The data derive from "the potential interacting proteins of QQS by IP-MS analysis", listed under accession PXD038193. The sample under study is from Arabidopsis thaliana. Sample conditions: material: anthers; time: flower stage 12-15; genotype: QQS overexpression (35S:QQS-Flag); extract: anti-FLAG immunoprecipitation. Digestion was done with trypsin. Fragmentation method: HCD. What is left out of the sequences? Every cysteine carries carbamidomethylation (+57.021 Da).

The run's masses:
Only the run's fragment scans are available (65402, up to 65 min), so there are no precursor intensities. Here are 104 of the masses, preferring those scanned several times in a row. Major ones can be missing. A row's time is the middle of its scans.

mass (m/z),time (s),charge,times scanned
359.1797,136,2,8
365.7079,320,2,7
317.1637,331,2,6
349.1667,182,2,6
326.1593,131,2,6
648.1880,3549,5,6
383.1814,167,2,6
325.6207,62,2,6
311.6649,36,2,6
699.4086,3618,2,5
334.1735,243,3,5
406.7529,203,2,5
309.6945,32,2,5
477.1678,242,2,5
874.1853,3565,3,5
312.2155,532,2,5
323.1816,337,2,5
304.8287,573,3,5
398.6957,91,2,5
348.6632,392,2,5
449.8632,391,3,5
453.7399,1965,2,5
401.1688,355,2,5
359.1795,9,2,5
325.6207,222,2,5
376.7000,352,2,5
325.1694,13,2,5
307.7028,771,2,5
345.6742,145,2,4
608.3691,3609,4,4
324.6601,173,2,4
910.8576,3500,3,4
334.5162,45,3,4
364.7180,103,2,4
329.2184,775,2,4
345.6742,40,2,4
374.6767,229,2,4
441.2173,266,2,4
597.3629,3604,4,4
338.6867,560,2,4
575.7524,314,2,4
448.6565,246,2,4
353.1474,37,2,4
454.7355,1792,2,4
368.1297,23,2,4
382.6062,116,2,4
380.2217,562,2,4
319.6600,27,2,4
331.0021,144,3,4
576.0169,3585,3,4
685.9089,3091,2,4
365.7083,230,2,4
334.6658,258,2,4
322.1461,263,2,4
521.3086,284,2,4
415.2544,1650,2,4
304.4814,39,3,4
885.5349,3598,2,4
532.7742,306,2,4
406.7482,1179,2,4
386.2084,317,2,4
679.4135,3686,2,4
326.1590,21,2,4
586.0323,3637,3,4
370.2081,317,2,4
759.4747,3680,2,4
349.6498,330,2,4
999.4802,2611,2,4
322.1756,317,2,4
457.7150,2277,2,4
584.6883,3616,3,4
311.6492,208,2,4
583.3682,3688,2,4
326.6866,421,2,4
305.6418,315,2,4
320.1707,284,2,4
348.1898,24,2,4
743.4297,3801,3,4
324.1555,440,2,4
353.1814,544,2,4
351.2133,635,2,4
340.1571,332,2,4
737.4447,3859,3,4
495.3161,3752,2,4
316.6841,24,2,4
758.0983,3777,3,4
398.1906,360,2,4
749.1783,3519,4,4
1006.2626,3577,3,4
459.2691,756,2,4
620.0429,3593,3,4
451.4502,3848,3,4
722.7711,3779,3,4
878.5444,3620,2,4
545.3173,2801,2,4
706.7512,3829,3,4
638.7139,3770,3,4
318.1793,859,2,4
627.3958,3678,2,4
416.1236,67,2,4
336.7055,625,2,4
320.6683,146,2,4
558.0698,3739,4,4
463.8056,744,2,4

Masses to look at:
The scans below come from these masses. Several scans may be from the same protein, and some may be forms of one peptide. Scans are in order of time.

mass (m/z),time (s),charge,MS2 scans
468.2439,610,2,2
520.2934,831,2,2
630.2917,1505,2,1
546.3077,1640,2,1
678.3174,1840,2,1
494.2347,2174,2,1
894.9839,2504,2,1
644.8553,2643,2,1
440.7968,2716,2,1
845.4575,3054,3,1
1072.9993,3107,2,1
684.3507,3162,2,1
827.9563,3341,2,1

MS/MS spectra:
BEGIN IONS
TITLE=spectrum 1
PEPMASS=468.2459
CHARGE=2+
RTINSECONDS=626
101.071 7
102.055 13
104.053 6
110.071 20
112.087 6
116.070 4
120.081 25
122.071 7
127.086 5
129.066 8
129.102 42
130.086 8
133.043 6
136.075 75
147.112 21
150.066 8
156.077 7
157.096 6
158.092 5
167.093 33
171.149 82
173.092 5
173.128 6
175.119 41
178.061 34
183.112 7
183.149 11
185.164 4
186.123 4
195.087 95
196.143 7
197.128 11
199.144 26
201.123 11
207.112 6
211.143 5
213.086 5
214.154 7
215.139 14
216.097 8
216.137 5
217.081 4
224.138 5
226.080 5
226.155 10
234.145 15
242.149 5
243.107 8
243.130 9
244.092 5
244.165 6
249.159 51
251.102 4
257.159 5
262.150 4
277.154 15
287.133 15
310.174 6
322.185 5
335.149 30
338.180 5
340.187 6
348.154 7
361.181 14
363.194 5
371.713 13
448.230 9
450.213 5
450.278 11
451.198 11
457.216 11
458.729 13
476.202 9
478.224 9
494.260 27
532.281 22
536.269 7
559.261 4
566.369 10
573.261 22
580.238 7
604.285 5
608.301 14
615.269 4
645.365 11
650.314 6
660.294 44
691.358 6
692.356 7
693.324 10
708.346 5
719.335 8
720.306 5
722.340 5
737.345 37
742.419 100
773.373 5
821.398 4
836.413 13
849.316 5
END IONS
Leading candidate: VVENPYSK [99%]
From: Phytyl ester synthase 2, chloroplastic (PES2, Q9LW26)
Labelled peaks:
* 102.06 = imm(E)
* 129.10 = y1-18
* 130.09 = y1-17
* 136.08 = imm(Y)
* 147.11 = y1
* 171.15 = a2
* 199.14 = b2
* 234.15 = y2
* 310.17 = b3-18
* 348.15 = PYS internal
* 494.26 = y4
* 608.30 = y5
* 719.34 = y6-18
* 737.35 = y6
* 836.41 = y7

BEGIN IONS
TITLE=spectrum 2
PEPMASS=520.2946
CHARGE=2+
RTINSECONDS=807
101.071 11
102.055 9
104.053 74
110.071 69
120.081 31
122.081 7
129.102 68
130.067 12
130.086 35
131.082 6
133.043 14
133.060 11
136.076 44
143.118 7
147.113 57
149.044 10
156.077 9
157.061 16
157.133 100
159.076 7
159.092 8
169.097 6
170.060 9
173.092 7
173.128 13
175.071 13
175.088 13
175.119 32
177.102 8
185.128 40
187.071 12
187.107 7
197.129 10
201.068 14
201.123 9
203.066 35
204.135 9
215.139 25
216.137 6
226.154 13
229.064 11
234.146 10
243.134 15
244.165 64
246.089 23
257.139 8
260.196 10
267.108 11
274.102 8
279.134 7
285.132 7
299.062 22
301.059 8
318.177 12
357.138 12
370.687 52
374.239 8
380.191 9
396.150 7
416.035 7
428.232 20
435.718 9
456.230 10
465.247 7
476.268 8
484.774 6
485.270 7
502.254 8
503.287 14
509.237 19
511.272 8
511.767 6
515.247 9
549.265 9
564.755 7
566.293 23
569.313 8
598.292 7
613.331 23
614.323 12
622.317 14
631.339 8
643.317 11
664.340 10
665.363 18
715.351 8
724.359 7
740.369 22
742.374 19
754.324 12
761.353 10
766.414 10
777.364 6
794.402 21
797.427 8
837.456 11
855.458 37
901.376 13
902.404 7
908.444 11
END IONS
Leading candidate: AILEHEISK [99%]
From: Glucose-6-phosphate 1-dehydrogenase 5, cytoplasmic (G6PD5, Q9LK23)
Labelled peaks:
* 102.06 = imm(E)
* 110.07 = imm(H)
* 129.10 = y1-18
* 130.09 = y1-17
* 147.11 = y1
* 157.13 = a2
* 185.13 = b2
* 216.14 = y2-18
* 234.15 = y2
* 380.19 = LEH internal
* 396.15 = EHE internal
* 428.23 = y7(2+)
* 476.27 = y4
* 484.77 = y8(2+)
* 509.24 = LEHE internal
* 613.33 = y5
* 724.36 = y6-18
* 742.37 = y6
* 837.46 = y7-18
* 855.46 = y7

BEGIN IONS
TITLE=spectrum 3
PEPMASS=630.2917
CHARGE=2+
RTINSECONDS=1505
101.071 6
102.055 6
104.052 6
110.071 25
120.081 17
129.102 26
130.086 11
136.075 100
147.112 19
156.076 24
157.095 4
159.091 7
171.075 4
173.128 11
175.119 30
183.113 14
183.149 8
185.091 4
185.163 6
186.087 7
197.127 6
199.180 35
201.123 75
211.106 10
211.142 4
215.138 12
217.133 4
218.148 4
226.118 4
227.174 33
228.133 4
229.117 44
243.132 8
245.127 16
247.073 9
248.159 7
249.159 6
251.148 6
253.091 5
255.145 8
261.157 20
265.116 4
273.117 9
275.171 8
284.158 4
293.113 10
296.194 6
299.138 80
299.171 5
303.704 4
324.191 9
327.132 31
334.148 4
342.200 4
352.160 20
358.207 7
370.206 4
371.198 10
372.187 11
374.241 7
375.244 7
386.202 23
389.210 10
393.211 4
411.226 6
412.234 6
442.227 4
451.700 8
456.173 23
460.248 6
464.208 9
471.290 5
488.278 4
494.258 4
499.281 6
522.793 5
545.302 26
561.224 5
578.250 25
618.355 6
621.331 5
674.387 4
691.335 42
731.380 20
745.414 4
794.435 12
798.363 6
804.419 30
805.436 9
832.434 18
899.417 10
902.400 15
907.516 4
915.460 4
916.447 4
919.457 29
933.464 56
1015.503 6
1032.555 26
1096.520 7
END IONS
Leading candidate: YYEILNSSDR [90%]
From: 14-3-3-like protein GF14 upsilon (GRF5, P42645)
Labelled peaks:
* 102.06 = imm(E)
* 136.08 = imm(Y)
* 175.12 = y1
* 273.12 = y2-17
* 299.14 = a2
* 327.13 = b2
* 456.17 = b3
* 464.21 = y4
* 561.22 = y5-17
* 578.25 = y5
* 691.34 = y6
* 804.42 = y7
* 915.46 = y8-18
* 933.46 = y8
* 1096.52 = y9

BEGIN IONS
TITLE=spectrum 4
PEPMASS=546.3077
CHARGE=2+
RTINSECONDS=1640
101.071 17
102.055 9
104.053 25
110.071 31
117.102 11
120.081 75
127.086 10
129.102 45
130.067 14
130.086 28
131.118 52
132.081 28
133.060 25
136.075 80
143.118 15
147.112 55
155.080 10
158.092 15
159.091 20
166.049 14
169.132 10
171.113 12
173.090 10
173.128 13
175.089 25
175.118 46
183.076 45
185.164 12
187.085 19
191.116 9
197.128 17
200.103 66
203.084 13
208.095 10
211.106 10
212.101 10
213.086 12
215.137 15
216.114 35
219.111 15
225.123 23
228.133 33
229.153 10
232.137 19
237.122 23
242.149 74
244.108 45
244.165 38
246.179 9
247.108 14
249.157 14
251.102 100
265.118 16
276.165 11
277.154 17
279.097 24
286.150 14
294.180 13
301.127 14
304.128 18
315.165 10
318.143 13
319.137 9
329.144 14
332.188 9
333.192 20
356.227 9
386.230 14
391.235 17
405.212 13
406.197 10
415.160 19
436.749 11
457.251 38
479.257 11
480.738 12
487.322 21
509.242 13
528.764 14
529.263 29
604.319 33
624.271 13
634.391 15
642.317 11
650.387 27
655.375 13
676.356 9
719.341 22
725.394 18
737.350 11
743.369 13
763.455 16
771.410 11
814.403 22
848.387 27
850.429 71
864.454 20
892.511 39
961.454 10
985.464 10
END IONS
Leading candidate: AQELYLQVK [99%]
From: Phytyl ester synthase 2, chloroplastic (PES2, Q9LW26)
Labelled peaks:
* 101.07 = imm(Q)
* 102.06 = imm(E)
* 129.10 = y1-18
* 130.09 = y1-17
* 136.08 = imm(Y)
* 147.11 = y1
* 183.08 = b2-17
* 200.10 = b2
* 229.15 = y2-17
* 244.17 = y4(2+)
* 246.18 = y2
* 329.14 = b3
* 356.23 = y3-18
* 487.32 = y4
* 650.39 = y5
* 892.51 = y7

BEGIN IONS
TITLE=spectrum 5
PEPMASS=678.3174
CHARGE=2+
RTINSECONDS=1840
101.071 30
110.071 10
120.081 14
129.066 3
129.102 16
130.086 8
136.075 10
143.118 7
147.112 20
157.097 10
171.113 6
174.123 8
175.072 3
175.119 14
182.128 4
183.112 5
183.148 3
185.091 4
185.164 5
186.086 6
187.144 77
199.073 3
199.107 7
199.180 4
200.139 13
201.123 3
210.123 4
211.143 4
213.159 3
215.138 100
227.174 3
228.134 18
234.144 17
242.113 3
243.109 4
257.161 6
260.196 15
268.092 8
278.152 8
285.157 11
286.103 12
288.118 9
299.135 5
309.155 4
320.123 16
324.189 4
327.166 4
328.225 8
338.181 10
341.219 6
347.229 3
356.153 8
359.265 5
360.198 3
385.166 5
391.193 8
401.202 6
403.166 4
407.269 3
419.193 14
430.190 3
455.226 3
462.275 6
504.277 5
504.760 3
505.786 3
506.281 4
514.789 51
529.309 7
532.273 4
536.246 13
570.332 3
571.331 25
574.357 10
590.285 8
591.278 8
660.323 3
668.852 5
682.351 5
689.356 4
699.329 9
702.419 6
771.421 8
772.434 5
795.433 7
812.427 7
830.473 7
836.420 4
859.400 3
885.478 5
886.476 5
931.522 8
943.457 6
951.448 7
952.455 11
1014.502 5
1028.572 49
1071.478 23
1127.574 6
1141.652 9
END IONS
Leading candidate: VGQPDCEYFLK [99%]
From: C3H1-type domain-containing protein (At2g32930, A0A5S9X3N5)
Labelled peaks:
* 101.07 = imm(Q)
* 120.08 = imm(F)
* 129.10 = a2
* 130.09 = y1-17
* 136.08 = imm(Y)
* 147.11 = y1
* 157.10 = b2
* 257.16 = a3
* 260.20 = y2
* 285.16 = b3
* 407.27 = y3
* 536.25 = y8(2+)
* 570.33 = y4
* 859.40 = y6
* 1071.48 = y8

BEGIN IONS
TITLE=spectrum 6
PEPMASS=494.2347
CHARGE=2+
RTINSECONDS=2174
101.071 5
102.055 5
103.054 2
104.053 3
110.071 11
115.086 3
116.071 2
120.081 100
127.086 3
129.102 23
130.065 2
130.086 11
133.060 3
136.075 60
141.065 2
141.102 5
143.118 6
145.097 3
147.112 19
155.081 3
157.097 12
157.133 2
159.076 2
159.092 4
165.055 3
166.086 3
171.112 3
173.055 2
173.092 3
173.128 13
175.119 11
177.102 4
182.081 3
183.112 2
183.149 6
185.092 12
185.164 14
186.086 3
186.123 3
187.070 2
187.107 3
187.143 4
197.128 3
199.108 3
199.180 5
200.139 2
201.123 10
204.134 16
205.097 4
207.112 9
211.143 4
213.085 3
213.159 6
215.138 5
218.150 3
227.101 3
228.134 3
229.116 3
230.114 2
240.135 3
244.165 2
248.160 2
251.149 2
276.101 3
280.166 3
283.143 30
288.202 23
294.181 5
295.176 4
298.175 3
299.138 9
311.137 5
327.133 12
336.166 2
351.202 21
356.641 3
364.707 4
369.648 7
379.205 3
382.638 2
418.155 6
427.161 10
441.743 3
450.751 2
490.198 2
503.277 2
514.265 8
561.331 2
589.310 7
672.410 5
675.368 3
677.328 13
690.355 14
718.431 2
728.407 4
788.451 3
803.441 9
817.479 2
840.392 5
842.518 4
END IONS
Leading candidate: FYYYFGK [99%]
From: Phytyl ester synthase 2, chloroplastic (PES2, Q9LW26)
Labelled peaks:
* 120.08 = imm(F)
* 129.10 = y1-18
* 130.09 = y1-17
* 136.08 = imm(Y)
* 147.11 = y1
* 177.10 = FG-28 internal
* 186.12 = y2-18
* 187.11 = y2-17
* 204.13 = y2
* 205.10 = FG internal
* 283.14 = a2
* 299.14 = YY-28 internal
* 311.14 = b2
* 327.13 = YY internal
* 351.20 = y3
* 490.20 = YYY internal
* 514.27 = y4
* 677.33 = y5
* 840.39 = y6

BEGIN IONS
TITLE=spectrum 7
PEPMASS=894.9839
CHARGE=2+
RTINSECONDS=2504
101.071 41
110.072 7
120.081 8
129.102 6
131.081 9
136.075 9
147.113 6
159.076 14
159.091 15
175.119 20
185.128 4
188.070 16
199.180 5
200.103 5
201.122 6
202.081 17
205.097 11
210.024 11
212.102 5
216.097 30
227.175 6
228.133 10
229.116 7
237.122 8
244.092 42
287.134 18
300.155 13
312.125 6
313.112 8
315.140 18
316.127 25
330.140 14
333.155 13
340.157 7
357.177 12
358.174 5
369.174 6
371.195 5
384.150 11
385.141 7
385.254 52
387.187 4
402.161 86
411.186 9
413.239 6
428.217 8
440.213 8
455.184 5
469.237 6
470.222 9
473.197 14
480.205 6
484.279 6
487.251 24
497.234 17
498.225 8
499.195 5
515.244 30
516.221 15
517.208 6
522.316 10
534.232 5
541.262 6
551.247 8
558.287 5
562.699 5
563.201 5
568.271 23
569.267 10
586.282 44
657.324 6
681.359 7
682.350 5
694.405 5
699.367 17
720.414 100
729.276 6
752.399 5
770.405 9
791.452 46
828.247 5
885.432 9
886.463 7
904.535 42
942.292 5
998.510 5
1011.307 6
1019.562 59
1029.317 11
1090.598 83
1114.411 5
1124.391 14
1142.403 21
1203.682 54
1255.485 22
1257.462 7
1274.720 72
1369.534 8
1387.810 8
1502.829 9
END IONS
Leading candidate: SAQDIALADLAPTHPIR [99%]
From: 14-3-3-like protein GF14 upsilon (GRF5, P42645) (or a close relative)
Labelled peaks:
* 101.07 = imm(Q)
* 110.07 = imm(H)
* 131.08 = a2
* 159.08 = b2
* 175.12 = y1
* 185.13 = IA internal
* 200.10 = AQ internal
* 201.12 = DI-28 internal
* 216.10 = QD-28 internal
* 229.12 = DI internal
* 244.09 = QD internal
* 287.13 = b3
* 300.16 = DIA internal
* 357.18 = QDI internal
* 384.15 = b4-18
* 385.25 = y3
* 402.16 = b4
* 413.24 = DIAL internal
* 428.22 = AQDI internal
* 487.25 = a5
* 497.23 = b5-18
* 515.24 = b5
* 522.32 = y4
* 558.29 = a6
* 568.27 = b6-18
* 586.28 = b6
* 681.36 = b7-18
* 694.41 = y13(2+)
* 699.37 = b7
* 720.41 = y6
* 752.40 = b8-18
* 770.41 = b8
* 791.45 = y7
* 885.43 = b9
* 886.46 = precursor-17(2+)
* 904.54 = y8
* 998.51 = b10
* 1019.56 = y9
* 1090.60 = y10
* 1203.68 = y11
* 1274.72 = y12
* 1387.81 = y13
* 1502.83 = y14

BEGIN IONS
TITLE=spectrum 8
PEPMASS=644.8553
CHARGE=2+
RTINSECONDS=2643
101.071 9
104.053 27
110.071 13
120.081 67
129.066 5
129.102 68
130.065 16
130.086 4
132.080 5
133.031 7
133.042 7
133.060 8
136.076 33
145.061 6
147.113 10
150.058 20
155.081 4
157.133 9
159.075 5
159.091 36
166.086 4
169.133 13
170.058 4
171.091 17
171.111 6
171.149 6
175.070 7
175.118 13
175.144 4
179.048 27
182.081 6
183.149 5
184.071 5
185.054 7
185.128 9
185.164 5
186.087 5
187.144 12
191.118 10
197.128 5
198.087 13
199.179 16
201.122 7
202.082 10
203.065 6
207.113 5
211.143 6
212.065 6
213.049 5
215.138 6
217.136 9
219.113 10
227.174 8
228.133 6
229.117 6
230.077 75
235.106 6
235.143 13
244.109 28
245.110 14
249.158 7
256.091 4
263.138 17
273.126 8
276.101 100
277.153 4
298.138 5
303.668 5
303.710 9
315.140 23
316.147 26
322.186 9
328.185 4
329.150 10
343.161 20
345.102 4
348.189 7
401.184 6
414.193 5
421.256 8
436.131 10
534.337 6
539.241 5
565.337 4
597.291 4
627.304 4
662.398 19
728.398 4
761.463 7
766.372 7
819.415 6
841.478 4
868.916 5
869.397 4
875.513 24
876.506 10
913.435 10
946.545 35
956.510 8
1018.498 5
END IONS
Leading candidate: DNIANVQIVFR [99%]
From: Glucose-6-phosphate 1-dehydrogenase 5, cytoplasmic (G6PD5, Q9LK23)
Labelled peaks:
* 101.07 = imm(Q)
* 120.08 = imm(F)
* 175.12 = y1
* 202.08 = a2
* 212.07 = b2-18
* 213.05 = b2-17
* 230.08 = b2
* 322.19 = y2
* 343.16 = b3
* 414.19 = b4
* 421.26 = y3
* 534.34 = y4
* 627.30 = b6
* 662.40 = y5
* 761.46 = y6
* 875.51 = y7
* 946.55 = y8
Likely interfering peptide: DSMDLYAAYIK/2 at m/z 645.31, with y1 147.11, b2 203.07, y5 565.34, y6 728.40, y7 841.48, y8 956.51

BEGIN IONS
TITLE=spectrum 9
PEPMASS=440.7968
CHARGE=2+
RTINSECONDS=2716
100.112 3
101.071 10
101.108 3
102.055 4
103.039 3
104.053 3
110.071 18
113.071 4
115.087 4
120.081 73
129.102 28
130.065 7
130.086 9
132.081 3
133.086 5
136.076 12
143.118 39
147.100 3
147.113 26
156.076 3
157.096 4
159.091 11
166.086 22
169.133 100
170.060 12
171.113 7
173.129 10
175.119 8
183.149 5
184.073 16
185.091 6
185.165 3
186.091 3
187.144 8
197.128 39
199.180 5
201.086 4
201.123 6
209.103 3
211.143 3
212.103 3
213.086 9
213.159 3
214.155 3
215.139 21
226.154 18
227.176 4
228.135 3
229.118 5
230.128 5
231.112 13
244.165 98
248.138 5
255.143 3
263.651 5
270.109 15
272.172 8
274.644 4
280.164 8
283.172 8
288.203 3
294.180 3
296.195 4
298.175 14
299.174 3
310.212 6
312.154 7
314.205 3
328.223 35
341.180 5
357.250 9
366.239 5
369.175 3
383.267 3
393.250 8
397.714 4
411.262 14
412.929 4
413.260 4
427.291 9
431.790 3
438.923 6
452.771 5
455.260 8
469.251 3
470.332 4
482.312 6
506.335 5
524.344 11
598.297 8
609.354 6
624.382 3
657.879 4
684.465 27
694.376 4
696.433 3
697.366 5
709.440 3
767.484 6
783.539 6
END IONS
Leading candidate: ILSPLPLK [40%]; or ILSPLLPK [5%]
From: Putative GATA transcription factor 22 (GATA22, Q9SZI6), if the peptide is right
Labelled peaks (best match):
* 101.11 = imm(K)
* 129.10 = y1-18
* 130.09 = y1-17
* 147.11 = y1
* 199.18 = a2
* 227.18 = b2
* 296.20 = b3-18
* 314.21 = b3
* 357.25 = y3
* 383.27 = a4
* 393.25 = b4-18
* 411.26 = b4
* 431.79 = precursor-18(2+)
* 470.33 = y4
* 506.34 = b5-18
* 524.34 = b5

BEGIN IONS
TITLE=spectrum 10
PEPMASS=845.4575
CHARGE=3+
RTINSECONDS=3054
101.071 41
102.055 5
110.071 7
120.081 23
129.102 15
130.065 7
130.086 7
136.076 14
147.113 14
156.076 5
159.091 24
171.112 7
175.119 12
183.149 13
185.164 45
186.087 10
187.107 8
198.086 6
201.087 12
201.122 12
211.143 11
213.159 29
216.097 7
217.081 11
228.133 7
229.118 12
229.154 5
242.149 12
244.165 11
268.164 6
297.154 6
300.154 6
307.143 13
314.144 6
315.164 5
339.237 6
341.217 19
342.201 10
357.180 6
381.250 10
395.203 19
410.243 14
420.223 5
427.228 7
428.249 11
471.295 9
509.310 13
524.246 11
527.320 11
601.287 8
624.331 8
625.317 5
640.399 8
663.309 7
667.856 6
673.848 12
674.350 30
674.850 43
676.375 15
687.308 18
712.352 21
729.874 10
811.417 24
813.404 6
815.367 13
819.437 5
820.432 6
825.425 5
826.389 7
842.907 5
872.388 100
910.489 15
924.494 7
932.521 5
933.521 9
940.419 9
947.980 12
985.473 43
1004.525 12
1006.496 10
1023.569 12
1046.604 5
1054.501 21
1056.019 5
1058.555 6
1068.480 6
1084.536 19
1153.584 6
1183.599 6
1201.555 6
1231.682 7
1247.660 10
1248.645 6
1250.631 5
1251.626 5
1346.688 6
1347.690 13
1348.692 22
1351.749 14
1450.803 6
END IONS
Leading candidate: VLQSVIPIKDEEVVLGQYEGYR [99%]
From: Glucose-6-phosphate 1-dehydrogenase 5, cytoplasmic (G6PD5, Q9LK23)
Labelled peaks:
* 101.07 = imm(Q)
* 102.06 = imm(E)
* 136.08 = imm(Y)
* 175.12 = y1
* 185.16 = a2
* 213.16 = b2
* 297.15 = QSV-18 internal
* 315.16 = QSV internal
* 339.24 = PIK internal
* 341.22 = b3
* 395.20 = y3
* 410.24 = b4-18
* 428.25 = b4
* 509.31 = b5-18
* 524.25 = y4
* 527.32 = b5
* 640.40 = b6
* 667.86 = b12-17(2+)
* 676.38 = b12(2+)
* 687.31 = y5
* 712.35 = y12-18(2+)
* 815.37 = y6
* 842.91 = y14(2+)
* 872.39 = y7
* 947.98 = y16(2+)
* 985.47 = y8
* 1004.53 = y17(2+)
* 1084.54 = y9
* 1183.60 = y10
* 1351.75 = b12
* 1450.80 = b13
Likely interfering peptide: GAGQIVTWVSDPMHGNTIMAPGGLK/3 at m/z 846.43, with y1 147.11, b3 186.09, b4 314.14, b5 427.23, y5 471.30

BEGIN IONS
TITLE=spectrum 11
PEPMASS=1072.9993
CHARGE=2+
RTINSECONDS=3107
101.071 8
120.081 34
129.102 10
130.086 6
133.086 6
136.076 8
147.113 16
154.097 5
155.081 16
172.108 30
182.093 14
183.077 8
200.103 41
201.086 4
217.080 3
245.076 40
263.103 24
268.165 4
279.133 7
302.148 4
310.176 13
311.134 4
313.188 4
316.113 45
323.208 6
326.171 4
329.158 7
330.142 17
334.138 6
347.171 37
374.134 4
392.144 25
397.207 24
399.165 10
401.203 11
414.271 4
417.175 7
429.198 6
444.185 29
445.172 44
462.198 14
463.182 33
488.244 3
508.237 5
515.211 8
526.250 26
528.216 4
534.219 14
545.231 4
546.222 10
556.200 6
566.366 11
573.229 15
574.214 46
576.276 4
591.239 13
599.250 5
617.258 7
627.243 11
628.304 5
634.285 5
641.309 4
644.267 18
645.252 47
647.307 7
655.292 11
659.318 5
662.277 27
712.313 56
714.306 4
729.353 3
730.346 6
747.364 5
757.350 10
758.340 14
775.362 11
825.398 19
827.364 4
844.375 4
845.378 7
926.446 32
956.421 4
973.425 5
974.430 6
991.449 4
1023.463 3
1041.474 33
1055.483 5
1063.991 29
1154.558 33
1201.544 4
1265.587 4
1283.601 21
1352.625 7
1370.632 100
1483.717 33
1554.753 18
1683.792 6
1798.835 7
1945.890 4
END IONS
Leading candidate: QAFDEAISELDTLGEESYK [99%]
From: 14-3-3-like protein GF14 upsilon (GRF5, P42645) (or a close relative)
Labelled peaks:
* 101.07 = a1
* 120.08 = imm(F)
* 129.10 = y1-18
* 130.09 = y1-17
* 136.08 = imm(Y)
* 147.11 = y1
* 172.11 = a2
* 182.09 = b2-18
* 183.08 = b2-17
* 200.10 = b2
* 201.09 = EA internal
* 217.08 = SE internal
* 245.08 = DE internal
* 263.10 = FD internal
* 310.18 = y2
* 316.11 = DEA internal
* 329.16 = b3-18
* 330.14 = b3-17
* 334.14 = AFD internal
* 347.17 = b3
* 374.13 = FDE-18 internal
* 392.14 = FDE internal
* 397.21 = y3
* 401.20 = EAIS internal
* 429.20 = DEAI internal
* 444.19 = b4-18
* 445.17 = b4-17
* 462.20 = b4
* 463.18 = AFDE internal
* 508.24 = y4-18
* 526.25 = y4
* 573.23 = b5-18
* 574.21 = b5-17
* 591.24 = b5
* 634.29 = a6
* 644.27 = b6-18
* 645.25 = b6-17
* 655.29 = y5
* 662.28 = b6
* 712.31 = y6
* 747.36 = a7
* 757.35 = b7-18
* 758.34 = b7-17
* 775.36 = b7
* 825.40 = y7
* 844.38 = b8-18
* 926.45 = y8
* 973.43 = b9-18
* 1023.46 = y9-18
* 1041.47 = y9
* 1063.99 = precursor-18(2+)
* 1154.56 = y10
* 1201.54 = b11-18
* 1265.59 = y11-18
* 1283.60 = y11
* 1352.63 = y12-18
* 1370.63 = y12
* 1483.72 = y13
* 1554.75 = y14
* 1683.79 = y15
* 1798.84 = y16
* 1945.89 = y17

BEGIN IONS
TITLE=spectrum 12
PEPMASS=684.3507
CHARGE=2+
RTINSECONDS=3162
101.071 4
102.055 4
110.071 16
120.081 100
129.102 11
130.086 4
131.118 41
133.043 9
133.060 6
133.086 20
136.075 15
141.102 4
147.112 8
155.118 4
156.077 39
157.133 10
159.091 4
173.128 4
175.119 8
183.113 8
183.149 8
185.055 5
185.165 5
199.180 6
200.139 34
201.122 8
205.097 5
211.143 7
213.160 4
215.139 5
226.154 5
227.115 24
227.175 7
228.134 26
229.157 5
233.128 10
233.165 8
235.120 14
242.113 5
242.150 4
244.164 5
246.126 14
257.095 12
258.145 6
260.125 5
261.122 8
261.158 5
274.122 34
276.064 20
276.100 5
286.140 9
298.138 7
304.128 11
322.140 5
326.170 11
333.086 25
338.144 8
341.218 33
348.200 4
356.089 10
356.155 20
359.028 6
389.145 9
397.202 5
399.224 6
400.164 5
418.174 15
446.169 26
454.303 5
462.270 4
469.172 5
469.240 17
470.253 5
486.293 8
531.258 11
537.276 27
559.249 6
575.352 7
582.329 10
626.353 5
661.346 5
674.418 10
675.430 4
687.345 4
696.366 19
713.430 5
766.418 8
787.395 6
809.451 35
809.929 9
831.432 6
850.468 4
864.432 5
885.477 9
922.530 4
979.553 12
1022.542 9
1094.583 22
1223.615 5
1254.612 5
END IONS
Leading candidate: ICDGILNLLEAH [99%]
From: 14-3-3-like protein GF14 upsilon (GRF5, P42645)
Labelled peaks:
* 102.06 = imm(E)
* 110.07 = imm(H)
* 133.04 = imm(C(cam))
* 156.08 = y1
* 227.12 = y2
* 246.13 = a2
* 274.12 = b2
* 286.14 = DGI internal
* 333.09 = CDG internal
* 338.14 = y3-18
* 341.22 = ILN internal
* 356.16 = y3
* 389.15 = b3
* 399.22 = DGIL internal
* 418.17 = a4
* 446.17 = b4
* 454.30 = ILNL internal
* 469.24 = y4
* 531.26 = a5
* 559.25 = b5
* 582.33 = y5
* 696.37 = y6
* 809.45 = y7
* 922.53 = y8
* 979.55 = y9
* 1094.58 = y10
* 1254.61 = y11

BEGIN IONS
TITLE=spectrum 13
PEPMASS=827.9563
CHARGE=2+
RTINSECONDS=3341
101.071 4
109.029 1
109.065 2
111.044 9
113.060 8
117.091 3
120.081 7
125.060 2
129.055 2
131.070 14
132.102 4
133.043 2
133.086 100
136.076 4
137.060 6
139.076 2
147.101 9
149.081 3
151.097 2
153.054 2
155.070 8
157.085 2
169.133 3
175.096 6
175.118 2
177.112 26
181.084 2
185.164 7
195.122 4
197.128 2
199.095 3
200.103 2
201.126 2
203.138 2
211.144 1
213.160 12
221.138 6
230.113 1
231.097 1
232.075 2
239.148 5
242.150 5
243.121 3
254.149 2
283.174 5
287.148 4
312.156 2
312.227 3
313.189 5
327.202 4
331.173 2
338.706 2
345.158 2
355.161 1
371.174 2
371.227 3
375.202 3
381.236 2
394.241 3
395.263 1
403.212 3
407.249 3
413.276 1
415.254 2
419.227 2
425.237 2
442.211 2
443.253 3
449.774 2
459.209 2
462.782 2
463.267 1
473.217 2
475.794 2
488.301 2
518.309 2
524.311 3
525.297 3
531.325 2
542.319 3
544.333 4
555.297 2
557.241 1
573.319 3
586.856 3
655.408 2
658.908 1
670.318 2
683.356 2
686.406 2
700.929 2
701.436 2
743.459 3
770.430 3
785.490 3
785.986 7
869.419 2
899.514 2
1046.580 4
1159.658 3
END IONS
Leading candidate: NGAGPVLFNVLGLPMR [55%]
From: C3H1-type domain-containing protein (At2g32930, A0A5S9X3N5), if the peptide is right
Labelled peaks:
* 120.08 = imm(F)
* 175.12 = y1
* 403.21 = y3
* 573.32 = y5
* 686.41 = y6
* 899.51 = y8
* 1046.58 = y9
* 1159.66 = y10

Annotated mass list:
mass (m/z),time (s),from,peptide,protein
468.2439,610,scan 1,VVENPYSK,PES2
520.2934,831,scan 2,AILEHEISK,G6PD5
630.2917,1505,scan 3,YYEILNSSDR,GRF5
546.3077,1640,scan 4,AQELYLQVK,PES2
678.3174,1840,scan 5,VGQPDCEYFLK,C3H1-type domain-containing protein (A0A5S9X3N5)
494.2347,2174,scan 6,FYYYFGK,PES2
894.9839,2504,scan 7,SAQDIALADLAPTHPIR,GRF5 (or a close relative)
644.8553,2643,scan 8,DNIANVQIVFR,G6PD5
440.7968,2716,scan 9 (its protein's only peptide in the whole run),ILSPLPLK (only a guess),"GATA22, if the peptide is right (rests on one peptide)"
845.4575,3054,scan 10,VLQSVIPIKDEEVVLGQYEGYR,G6PD5
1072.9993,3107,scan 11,QAFDEAISELDTLGEESYK,GRF5 (or a close relative)
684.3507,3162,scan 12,ICDGILNLLEAH,GRF5
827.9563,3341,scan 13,NGAGPVLFNVLGLPMR (uncertain),"C3H1-type domain-containing protein (A0A5S9X3N5), if the peptide is right"

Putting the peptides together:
- Scans 1, 4 and 6: 3 peptides of Phytyl ester synthase 2, chloroplastic (PES2, Q9LW26). These scans cover residues 68-75, 627-633 and 650-658 of its 701 residues.
- Scans 2, 8 and 10: 3 peptides of Glucose-6-phosphate 1-dehydrogenase 5, cytoplasmic (G6PD5, Q9LK23). These scans cover residues 128-136, 240-250 and 303-324 of its 516 residues.
- Scans 3, 7, 11 and 12: 4 peptides of 14-3-3-like protein GF14 upsilon (GRF5, P42645). These scans cover residues 101-112, 159-175, 186-195 and 202-220 of its 268 residues. 2 of the peptides could also come from a close relative.